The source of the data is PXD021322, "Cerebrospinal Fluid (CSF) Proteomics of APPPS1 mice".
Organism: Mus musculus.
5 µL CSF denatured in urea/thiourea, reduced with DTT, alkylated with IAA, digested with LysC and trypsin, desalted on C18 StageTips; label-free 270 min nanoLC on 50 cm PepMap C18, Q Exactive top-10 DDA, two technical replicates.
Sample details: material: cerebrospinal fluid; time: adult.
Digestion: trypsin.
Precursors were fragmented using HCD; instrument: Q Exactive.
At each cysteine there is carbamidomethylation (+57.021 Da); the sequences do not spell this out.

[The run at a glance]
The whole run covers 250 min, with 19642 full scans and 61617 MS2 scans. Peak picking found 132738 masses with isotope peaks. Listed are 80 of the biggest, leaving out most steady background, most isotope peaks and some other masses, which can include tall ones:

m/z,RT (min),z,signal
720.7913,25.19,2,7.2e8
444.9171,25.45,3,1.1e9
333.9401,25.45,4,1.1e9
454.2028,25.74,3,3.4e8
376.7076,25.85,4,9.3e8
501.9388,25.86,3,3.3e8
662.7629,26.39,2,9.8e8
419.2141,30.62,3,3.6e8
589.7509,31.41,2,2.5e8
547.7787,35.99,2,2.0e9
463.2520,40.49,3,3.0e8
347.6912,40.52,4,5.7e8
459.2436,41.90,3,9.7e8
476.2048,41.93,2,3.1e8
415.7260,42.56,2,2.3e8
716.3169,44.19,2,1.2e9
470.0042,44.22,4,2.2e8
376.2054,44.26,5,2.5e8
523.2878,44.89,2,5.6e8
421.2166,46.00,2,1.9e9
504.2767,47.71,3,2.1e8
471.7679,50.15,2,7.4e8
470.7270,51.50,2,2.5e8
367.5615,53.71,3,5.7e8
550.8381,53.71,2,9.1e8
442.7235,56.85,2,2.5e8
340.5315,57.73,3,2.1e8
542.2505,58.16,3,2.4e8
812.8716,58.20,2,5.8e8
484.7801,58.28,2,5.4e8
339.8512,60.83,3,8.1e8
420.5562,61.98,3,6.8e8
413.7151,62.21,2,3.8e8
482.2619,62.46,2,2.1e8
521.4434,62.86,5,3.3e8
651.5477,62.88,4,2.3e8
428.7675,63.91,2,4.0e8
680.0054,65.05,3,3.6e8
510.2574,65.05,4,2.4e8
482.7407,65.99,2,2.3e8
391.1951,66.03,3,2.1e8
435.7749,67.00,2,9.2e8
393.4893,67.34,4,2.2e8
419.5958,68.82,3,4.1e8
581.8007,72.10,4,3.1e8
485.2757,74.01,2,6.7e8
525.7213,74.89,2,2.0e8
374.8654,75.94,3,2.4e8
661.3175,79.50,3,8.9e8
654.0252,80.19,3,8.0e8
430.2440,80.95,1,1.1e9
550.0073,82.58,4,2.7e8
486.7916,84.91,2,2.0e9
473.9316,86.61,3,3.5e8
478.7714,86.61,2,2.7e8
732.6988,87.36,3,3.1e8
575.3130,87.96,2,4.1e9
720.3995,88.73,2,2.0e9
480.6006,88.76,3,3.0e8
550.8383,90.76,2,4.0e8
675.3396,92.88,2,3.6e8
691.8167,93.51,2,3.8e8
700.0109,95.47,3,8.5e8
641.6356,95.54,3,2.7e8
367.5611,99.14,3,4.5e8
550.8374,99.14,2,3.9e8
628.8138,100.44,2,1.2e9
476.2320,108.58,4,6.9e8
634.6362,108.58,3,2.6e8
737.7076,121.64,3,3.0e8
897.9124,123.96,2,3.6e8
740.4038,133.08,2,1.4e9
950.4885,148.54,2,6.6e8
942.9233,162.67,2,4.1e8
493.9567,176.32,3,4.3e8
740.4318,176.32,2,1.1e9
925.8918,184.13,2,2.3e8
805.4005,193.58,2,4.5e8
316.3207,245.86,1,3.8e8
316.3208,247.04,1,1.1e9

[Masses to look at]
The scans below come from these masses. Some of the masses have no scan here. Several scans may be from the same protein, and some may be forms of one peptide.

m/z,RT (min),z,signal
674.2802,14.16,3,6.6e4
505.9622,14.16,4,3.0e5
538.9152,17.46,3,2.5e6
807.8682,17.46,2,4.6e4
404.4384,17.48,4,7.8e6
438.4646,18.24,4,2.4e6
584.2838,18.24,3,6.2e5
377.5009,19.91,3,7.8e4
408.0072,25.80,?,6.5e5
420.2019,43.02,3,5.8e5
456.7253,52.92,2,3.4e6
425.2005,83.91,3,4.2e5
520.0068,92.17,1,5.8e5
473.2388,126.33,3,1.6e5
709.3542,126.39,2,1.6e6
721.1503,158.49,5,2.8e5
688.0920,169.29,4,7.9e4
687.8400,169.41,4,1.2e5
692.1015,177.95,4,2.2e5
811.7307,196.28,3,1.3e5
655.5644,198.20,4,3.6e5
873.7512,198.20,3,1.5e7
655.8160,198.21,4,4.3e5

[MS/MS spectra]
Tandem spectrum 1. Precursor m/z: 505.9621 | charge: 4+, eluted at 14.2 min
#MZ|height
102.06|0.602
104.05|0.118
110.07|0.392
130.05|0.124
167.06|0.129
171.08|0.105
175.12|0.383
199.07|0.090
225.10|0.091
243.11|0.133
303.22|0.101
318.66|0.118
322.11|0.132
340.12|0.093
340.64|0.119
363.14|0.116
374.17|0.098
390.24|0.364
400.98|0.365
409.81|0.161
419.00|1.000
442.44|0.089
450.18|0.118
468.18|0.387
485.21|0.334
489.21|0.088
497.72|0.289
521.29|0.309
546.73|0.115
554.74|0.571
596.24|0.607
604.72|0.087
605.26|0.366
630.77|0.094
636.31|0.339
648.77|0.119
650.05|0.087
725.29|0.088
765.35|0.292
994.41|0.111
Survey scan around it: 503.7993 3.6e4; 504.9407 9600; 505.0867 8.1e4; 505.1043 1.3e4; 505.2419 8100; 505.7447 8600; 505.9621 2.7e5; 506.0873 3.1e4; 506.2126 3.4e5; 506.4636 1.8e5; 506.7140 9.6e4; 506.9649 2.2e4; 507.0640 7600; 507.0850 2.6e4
Annotation:
y1 +R: 175.12
y2 +K: 303.22
y3 +S: 390.24
y4 +M: 521.29
y5 +D: 636.31
y5++: 318.66
y6 +E: 765.35
y8 +ND: 994.41
y8++: 497.72
y9++ +N: 554.74
y10++ +T: 605.26
y11++ +S: 648.77
b3 +DSH: 340.12
b4 +Q: 468.18
b5 +Q: 596.24
b6 +E: 725.29
b6++: 363.14
y6-H2O++: 374.17
y8-NH3++: 489.21
b3-H2O: 322.11
b4-H2O: 450.18
SH internal: 225.10
immonium E: 102.06
immonium M: 104.05
immonium H: 110.07
Best hit: DSHQQESTNNDEDMSKR
Probability correct: 0.99

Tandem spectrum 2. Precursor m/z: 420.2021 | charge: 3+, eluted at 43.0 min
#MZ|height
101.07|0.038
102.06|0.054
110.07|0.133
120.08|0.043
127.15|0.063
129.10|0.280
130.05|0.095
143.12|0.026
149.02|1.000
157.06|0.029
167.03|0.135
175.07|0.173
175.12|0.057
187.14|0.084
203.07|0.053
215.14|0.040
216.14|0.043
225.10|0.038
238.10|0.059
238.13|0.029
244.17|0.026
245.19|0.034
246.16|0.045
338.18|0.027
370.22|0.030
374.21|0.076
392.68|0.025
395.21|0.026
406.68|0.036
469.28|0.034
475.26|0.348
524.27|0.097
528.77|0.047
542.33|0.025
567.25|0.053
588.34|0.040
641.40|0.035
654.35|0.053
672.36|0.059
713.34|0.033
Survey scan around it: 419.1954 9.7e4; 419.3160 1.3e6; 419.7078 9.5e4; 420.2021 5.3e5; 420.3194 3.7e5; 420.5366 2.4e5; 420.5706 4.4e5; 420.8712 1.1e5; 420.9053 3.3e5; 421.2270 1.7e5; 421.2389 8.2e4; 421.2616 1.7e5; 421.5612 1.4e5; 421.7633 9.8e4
Annotation:
y2 +LL: 245.19
y4 +SH: 469.28
y6 +DE: 713.34
y9++ +SKQ: 528.77
b2 +DS: 203.07
a2: 175.07
immonium Q: 101.07
immonium E: 102.06
immonium H: 110.07
Best hit: DSSKQDESHLL
Probability correct: 0.70

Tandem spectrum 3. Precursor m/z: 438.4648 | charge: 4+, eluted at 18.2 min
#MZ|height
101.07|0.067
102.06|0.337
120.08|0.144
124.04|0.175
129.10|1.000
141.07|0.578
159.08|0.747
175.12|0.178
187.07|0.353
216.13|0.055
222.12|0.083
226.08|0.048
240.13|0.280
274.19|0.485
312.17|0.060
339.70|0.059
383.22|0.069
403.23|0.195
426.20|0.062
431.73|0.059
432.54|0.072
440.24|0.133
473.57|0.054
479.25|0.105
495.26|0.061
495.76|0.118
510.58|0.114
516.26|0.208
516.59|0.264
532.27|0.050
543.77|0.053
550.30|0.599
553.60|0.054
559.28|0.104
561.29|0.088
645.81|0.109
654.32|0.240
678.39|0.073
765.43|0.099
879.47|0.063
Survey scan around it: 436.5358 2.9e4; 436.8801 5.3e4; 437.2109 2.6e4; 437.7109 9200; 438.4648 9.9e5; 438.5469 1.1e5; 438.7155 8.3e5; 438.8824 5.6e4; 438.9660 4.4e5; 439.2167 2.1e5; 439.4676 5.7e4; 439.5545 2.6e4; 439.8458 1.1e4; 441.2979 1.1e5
Annotation:
y1 +R: 175.12
y2 +V: 274.19
y3 +E: 403.23
y4 +F: 550.30
y5 +K: 678.39
y5++: 339.70
y6 +S: 765.43
y6++: 383.22
y7 +N: 879.47
y7++: 440.24
y9++ +NQ: 561.29
y11++ +GE: 654.32
y12+++ +K: 479.25
b2 +GE: 187.07
y7-NH3++: 431.73
y8-H2O++: 495.26
y8-NH3++: 495.76
y11-NH3++: 645.81
b4-H2O: 426.20
a2: 159.08
SK internal: 216.13
immonium Q: 101.07
immonium E: 102.06
immonium F: 120.08
Best hit: GEEKGENQNSKFEVR
Probability correct: 0.99

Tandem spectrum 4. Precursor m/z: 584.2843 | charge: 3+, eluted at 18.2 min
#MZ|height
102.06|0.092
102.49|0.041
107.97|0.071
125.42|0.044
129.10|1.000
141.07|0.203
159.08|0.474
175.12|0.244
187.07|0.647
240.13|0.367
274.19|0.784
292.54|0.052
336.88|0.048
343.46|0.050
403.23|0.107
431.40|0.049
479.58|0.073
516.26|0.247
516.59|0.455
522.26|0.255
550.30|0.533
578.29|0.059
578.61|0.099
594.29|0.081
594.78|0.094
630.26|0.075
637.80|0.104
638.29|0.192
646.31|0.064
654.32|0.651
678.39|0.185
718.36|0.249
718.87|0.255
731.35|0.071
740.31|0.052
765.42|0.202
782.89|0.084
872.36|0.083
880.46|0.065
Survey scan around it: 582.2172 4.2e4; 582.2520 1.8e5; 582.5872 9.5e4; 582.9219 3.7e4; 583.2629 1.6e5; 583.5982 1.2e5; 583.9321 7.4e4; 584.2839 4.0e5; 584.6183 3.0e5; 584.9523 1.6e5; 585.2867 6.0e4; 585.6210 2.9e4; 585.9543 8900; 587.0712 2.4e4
The same neutral mass as scan 3, at another charge and at about the same time. The peaks in common include scan 3's b2, y1, y2, y3, y4, y5, y6 and y11++.
Annotation:
y1 +R: 175.12
y2 +V: 274.19
y3 +E: 403.23
y4 +F: 550.30
y5 +K: 678.39
y6 +S: 765.42
y11++: 654.32
y12++ +K: 718.36
y13++ +E: 782.89
y13+++: 522.26
b2 +GE: 187.07
b6: 630.26
b8 +NQ: 872.36
a2: 159.08
p-H2O+++: 578.29
p-NH3+++: 578.61
immonium E: 102.06
y12++ M+1: 718.87
Best hit: GEEKGENQNSKFEVR
Probability correct: 0.99

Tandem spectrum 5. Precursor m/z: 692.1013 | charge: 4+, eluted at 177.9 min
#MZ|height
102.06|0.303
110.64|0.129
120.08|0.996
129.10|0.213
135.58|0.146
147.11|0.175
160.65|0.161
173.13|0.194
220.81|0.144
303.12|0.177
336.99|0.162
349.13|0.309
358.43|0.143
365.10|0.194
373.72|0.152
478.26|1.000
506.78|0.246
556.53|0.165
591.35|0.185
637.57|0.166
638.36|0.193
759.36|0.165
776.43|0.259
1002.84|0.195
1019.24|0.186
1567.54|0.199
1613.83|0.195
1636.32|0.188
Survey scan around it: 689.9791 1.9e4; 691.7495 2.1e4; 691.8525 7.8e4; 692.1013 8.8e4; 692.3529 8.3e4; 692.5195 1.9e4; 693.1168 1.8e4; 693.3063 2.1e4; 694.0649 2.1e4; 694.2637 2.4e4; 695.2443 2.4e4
Annotation:
y1 +K: 147.11
y4 +PSF: 478.26
y5 +L: 591.35
y7 +GQ: 776.43
b6: 638.36
b9++ +INF: 506.78
y1-H2O: 129.10
immonium E: 102.06
immonium F: 120.08
Best hit: LVRPGDINFLACTLECEGQLPSFK isolated at M+1
Probability correct: 0.90

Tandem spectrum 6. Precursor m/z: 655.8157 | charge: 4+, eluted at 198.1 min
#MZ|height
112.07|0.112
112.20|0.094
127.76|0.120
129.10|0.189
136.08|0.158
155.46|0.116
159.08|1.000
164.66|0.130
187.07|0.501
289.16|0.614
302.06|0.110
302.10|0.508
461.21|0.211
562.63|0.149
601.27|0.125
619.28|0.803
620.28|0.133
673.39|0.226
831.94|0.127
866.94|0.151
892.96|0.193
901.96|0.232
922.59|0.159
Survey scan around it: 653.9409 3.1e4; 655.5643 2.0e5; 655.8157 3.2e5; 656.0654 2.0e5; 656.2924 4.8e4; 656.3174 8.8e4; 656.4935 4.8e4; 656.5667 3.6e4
Annotation:
y2 +NR: 289.16
y4 +GD: 461.21
y6 +GT: 619.28
y17++: 901.96
b2 +DA: 187.07
b3 +D: 302.10
y6-H2O: 601.27
y17-H2O++: 892.96
a2: 159.08
Best hit: DADEGDTLANSSDLLKELLGTGDNR isolated at M+1
Probability correct: 0.85

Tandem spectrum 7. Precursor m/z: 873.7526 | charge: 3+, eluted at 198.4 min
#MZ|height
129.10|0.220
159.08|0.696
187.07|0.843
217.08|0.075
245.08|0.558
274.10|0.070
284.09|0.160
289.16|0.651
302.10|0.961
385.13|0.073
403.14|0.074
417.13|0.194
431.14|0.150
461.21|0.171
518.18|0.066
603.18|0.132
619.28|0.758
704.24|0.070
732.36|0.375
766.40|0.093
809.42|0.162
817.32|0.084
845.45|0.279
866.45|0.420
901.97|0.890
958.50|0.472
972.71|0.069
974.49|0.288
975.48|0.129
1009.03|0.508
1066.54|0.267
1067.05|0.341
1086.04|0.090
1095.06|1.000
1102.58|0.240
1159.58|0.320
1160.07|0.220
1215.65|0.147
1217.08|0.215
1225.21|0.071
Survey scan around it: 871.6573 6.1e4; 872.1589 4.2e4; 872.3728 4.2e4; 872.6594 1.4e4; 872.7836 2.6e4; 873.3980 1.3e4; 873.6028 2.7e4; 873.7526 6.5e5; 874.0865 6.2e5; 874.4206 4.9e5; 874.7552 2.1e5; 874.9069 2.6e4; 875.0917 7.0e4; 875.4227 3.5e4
Annotation:
y2 +NR: 289.16
y4 +GD: 461.21
y6 +GT: 619.28
y7 +L: 732.36
y8 +L: 845.45
y9 +E: 974.49
y10 +K: 1102.58
y15++: 809.42
y16++ +N: 866.45
y17++ +A: 901.97
y18++ +L: 958.50
y19++ +T: 1009.03
y20++ +D: 1066.54
y21++ +G: 1095.06
y22++ +E: 1159.58
y23++ +D: 1217.08
b2 +DA: 187.07
b3 +D: 302.10
b4 +E: 431.14
b6 +GD: 603.18
b7 +T: 704.24
b8 +L: 817.32
y21-H2O++: 1086.04
b3-H2O: 284.09
a2: 159.08
a3: 274.10
a4: 403.14
DT internal: 217.08
DE internal: 245.08
DEGD internal: 417.13
Best hit: DADEGDTLANSSDLLKELLGTGDNR
Probability correct: 0.99

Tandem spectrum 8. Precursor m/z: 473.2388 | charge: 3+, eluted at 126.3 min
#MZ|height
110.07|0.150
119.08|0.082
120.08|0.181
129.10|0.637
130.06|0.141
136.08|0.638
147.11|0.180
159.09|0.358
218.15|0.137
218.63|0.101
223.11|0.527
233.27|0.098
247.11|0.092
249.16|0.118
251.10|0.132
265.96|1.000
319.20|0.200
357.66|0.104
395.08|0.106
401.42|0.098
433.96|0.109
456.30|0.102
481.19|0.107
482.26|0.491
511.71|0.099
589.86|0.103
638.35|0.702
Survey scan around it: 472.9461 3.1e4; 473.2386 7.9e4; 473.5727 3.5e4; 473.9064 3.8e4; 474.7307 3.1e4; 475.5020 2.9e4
Annotation:
y1 +K: 147.11
y2 +A: 218.15
y3 +T: 319.20
y4 +Y: 482.26
y6 +GV: 638.35
b2 +SY: 251.10
b4 +ET: 481.19
y1-H2O: 129.10
a2: 223.11
immonium Y: 136.08
immonium W: 159.09
Best hit: SYETWIGVYTAK
Probability correct: 0.99

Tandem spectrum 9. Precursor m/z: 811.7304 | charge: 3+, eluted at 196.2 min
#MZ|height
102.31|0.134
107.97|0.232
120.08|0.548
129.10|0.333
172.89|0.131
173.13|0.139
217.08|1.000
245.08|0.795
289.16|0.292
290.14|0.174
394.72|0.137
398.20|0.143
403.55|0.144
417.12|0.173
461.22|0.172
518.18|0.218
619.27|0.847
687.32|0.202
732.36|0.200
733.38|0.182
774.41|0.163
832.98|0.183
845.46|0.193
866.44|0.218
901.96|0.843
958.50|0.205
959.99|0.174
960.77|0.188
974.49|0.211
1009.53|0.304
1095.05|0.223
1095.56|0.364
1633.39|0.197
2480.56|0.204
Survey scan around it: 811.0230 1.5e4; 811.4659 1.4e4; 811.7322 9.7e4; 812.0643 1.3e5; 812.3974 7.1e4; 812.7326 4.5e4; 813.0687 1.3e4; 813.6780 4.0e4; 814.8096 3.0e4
Against scan 7, the neutral mass is about 186.07 Da lighter. The peaks in common include that scan's y6, y7, y8, y9, y16++, y17++, y18++ and y21++. Moved by the same mass: that scan's b4 to 245.08 (b2 here), b6 to 417.12 (b4 here), b7 to 518.18 (b5 here).
Annotation:
y2 +NR: 289.16
y4 +GD: 461.22
y6 +GT: 619.27
y7 +L: 732.36
y8 +L: 845.46
y9 +E: 974.49
y16++: 866.44
y17++ +A: 901.96
y18++ +L: 958.50
y21++ +GDT: 1095.05
b2 +DE: 245.08
b4 +GD: 417.12
b5 +T: 518.18
a2: 217.08
Best hit: DEGDTLANSSDLLKELLGTGDNR
Probability correct: 0.99

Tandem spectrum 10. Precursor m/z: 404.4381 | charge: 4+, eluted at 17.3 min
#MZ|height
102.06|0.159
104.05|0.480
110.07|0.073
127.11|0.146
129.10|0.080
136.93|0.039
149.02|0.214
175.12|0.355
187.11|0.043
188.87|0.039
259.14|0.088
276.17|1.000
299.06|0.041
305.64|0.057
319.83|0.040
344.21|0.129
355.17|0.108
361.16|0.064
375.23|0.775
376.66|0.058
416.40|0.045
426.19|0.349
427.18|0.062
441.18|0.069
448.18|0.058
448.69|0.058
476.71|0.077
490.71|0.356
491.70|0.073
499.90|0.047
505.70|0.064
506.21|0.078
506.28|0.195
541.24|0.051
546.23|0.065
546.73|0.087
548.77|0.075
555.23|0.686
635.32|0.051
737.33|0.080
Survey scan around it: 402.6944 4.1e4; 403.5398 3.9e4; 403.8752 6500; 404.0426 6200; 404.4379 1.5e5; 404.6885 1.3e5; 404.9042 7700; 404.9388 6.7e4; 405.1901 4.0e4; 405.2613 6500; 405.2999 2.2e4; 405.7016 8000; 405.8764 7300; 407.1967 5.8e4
Annotation:
y1 +R: 175.12
y2 +T: 276.17
y3 +V: 375.23
y4 +M: 506.28
y5 +E: 635.32
b6: 737.33
b7++ +N: 426.19
b8++ +E: 490.71
b9++ +E: 555.23
y2-NH3: 259.14
b9-H2O++: 546.23
b9-NH3++: 546.73
a2: 187.11
immonium E: 102.06
immonium M: 104.05
immonium H: 110.07
Best hit: VDNRDHNEEMVTR
Probability correct: 0.99

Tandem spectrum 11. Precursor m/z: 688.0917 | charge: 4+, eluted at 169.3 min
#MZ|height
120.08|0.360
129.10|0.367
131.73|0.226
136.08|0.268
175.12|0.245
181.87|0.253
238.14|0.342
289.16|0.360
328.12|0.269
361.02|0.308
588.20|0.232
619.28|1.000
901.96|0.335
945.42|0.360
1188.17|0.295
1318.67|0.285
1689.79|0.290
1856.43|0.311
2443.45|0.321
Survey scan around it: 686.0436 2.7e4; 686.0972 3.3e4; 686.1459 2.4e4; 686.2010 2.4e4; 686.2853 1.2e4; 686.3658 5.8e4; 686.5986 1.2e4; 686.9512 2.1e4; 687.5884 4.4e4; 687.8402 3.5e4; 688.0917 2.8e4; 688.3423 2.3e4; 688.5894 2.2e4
Annotation:
y1 +R: 175.12
y2 +N: 289.16
y6: 619.28
y17++: 901.96
b9: 945.42
Best hit: KDADEGDTLANSSDLLKELLGTGDNR isolated at M+2
Probability correct: 0.60

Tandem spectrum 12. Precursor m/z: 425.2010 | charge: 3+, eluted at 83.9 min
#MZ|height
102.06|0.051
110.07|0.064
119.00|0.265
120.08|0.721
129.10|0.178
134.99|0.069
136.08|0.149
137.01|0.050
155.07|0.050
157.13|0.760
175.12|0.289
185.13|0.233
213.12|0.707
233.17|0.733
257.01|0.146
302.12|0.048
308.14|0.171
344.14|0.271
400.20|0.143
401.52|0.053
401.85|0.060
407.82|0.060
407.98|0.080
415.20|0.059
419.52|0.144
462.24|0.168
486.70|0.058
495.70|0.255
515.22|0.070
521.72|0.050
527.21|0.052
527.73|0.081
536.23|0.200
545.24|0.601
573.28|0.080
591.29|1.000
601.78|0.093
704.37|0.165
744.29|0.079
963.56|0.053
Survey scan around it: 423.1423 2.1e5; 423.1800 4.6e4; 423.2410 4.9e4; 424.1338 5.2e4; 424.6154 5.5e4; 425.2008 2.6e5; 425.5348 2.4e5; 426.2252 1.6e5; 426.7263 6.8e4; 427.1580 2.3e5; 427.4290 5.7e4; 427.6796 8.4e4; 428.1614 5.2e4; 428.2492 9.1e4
Annotation:
y1 +R: 175.12
y8++: 495.70
y9++ +V: 545.24
y10++ +L: 601.78
y10+++: 401.52
b2 +AL: 185.13
b7: 744.29
y3-NH3: 400.20
y8-H2O++: 486.70
y9-H2O++: 536.23
a2: 157.13
p-NH3+++: 419.52
immonium Y: 136.08
y10+++ M+1: 401.85
Best hit: ALVSYDGLNQR, carrying a calcium ion in place of two protons (+37.947 Da) at an undetermined site
Probability correct: 0.90

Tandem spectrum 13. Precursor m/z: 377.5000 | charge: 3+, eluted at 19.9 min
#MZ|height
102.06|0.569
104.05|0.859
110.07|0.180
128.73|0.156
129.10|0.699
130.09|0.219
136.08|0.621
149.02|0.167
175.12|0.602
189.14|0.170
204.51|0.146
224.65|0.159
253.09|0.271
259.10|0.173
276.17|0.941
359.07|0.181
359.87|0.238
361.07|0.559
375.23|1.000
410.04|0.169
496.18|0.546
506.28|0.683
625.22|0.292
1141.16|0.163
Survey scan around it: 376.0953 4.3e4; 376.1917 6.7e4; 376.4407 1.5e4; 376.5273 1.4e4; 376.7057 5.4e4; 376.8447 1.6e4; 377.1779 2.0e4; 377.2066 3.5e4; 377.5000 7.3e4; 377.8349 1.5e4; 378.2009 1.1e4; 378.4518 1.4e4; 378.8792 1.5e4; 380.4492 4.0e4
Relative to scan 10, this peptide measures about 484.25 Da lighter. Shared peaks include that scan's y1, y2, y3 and y4.
Annotation:
y1 +R: 175.12
y2 +T: 276.17
y3 +V: 375.23
y4 +M: 506.28
b2 +DH: 253.09
b4 +NE: 496.18
b5 +E: 625.22
immonium E: 102.06
immonium M: 104.05
immonium H: 110.07
Best hit: DHNEEMVTR
Probability correct: 0.99

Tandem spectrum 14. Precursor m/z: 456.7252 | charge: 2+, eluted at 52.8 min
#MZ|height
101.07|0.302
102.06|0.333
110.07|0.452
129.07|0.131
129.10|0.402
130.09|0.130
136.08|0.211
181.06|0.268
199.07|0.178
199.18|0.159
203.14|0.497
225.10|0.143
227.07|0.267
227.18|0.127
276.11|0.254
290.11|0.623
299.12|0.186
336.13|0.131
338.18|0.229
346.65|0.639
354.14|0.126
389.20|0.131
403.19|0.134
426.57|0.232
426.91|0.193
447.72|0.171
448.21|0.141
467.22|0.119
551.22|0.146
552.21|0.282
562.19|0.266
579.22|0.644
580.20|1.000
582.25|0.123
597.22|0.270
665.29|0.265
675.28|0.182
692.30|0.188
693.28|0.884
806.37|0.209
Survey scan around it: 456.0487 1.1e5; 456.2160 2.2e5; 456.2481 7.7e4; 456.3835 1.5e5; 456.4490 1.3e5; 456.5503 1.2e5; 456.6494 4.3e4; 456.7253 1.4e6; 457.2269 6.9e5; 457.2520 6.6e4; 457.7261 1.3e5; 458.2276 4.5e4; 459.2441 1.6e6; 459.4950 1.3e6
Annotation:
y2 +LA: 203.14
b5: 597.22
b5++: 299.12
b2-NH3: 227.07
b5-H2O: 579.22
b5-NH3: 580.20
b5-H2O++: 290.11
b6-H2O: 692.30
b6-NH3: 693.28
b6-H2O++: 346.65
b7-NH3: 806.37
b7-H2O++: 403.19
a1: 101.07
p-H2O++: 447.72
p-NH3++: 448.21
LL-CO internal: 199.18
SH internal: 225.10
LL internal: 227.18
ESH-H2O internal: 336.13
SHL internal: 338.18
ESH internal: 354.14
ESHL internal: 467.22
immonium E: 102.06
immonium H: 110.07
Best hit: QDESHLLA
Probability correct: 0.30

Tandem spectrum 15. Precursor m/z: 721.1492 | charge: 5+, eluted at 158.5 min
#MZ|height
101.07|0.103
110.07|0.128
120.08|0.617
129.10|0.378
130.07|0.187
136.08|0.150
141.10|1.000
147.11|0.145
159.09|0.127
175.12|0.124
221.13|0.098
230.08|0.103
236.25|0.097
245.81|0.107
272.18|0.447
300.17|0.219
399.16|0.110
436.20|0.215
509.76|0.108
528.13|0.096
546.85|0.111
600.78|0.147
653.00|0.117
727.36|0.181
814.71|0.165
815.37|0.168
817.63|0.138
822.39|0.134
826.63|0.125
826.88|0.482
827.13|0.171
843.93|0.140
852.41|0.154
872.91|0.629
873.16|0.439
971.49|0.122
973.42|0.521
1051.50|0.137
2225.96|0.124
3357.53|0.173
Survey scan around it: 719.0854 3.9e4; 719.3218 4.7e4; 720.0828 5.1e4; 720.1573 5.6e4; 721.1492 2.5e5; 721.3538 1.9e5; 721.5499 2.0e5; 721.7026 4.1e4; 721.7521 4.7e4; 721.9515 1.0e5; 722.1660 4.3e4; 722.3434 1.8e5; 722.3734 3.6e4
Annotation:
y1 +K: 147.11
y4 +DSS: 436.20
y6 +YK: 727.36
y8 +DM: 973.42
y10++ +NI: 600.78
y20+++: 814.71
y21+++ +L: 852.41
b2 +IW: 300.17
y1-H2O: 129.10
a2: 272.18
PWD internal: 399.16
immonium Q: 101.07
immonium F: 120.08
immonium Y: 136.08
immonium W: 159.09
Best hit: IWETCKDLLQVSRPEFPWDNIDMYKDSSK isolated at M+1
Probability correct: 0.85

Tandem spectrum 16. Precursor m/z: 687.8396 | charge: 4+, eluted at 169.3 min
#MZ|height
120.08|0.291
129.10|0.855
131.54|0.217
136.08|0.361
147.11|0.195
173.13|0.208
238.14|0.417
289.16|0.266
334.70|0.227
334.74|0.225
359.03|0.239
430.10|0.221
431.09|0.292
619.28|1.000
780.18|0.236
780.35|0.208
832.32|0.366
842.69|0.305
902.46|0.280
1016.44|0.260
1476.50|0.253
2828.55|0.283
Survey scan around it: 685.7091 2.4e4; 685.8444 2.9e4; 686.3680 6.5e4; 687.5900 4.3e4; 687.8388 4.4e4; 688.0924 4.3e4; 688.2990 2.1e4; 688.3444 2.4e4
Annotation:
y2 +NR: 289.16
y6: 619.28
b8: 832.32
b10 +LA: 1016.44
Best hit: KDADEGDTLANSSDLLKELLGTGDNR isolated at M+1
Probability correct: 0.50
Next best: KDADEGDTLAN[Deamidated]SSDLLKELLGTGDNR, probability 0.10
The extra dalton could be deamidation or an isotope peak.

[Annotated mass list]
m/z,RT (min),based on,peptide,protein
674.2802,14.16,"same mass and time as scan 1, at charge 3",DSHQQESTNNDEDMSKR,Penk
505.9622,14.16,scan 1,DSHQQESTNNDEDMSKR,Penk
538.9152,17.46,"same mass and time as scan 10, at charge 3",VDNRDHNEEMVTR,Chgb
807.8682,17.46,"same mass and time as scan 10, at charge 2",VDNRDHNEEMVTR,Chgb
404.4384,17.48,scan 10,VDNRDHNEEMVTR,Chgb
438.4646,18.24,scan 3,GEEKGENQNSKFEVR,Chgb
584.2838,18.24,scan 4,GEEKGENQNSKFEVR,Chgb
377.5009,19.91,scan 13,DHNEEMVTR,Chgb
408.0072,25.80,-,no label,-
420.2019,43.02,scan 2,DSSKQDESHLL (uncertain),"Penk, if the peptide is right"
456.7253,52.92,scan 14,QDESHLLA (only a guess),"Penk, if the peptide is right"
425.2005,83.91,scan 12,ALVSYDGLNQR + a calcium ion in place of two protons (+37.947 Da) (site open),Epdr1
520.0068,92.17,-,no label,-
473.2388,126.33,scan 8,SYETWIGVYTAK,Epdr1
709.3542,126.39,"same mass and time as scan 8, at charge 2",SYETWIGVYTAK,Epdr1
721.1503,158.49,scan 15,IWETCKDLLQVSRPEFPWDNIDMYKDSSK isolated at M+1,Penk
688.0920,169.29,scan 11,KDADEGDTLANSSDLLKELLGTGDNR isolated at M+2 (uncertain),"Penk, if the peptide is right"
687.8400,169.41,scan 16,KDADEGDTLANSSDLLKELLGTGDNR isolated at M+1 (only a guess),"Penk, if the peptide is right"
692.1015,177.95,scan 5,LVRPGDINFLACTLECEGQLPSFK isolated at M+1,Penk
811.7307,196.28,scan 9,DEGDTLANSSDLLKELLGTGDNR,Penk
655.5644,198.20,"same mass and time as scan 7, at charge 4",DADEGDTLANSSDLLKELLGTGDNR,Penk
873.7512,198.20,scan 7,DADEGDTLANSSDLLKELLGTGDNR,Penk
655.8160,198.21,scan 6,DADEGDTLANSSDLLKELLGTGDNR isolated at M+1,Penk

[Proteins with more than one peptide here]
- Scans 1, 5, 6, 7, 9 and 15: 5 peptides of Proenkephalin-A (Penk, P22005). These scans cover residues 37-89, 143-167 and 170-186 of its 268 residues. Scans 2, 11, 14 and 16 may belong here too.
- Scans 3, 4, 10 and 13: 3 peptides of Secretogranin-1 (Chgb, P16014). These scans cover residues 23-35 and 70-84 of its 677 residues.
- Scans 8 and 12: 2 peptides of Mammalian ependymin-related protein 1 (Epdr1, Q99M71). These scans cover residues 65-75 and 159-170 of its 224 residues.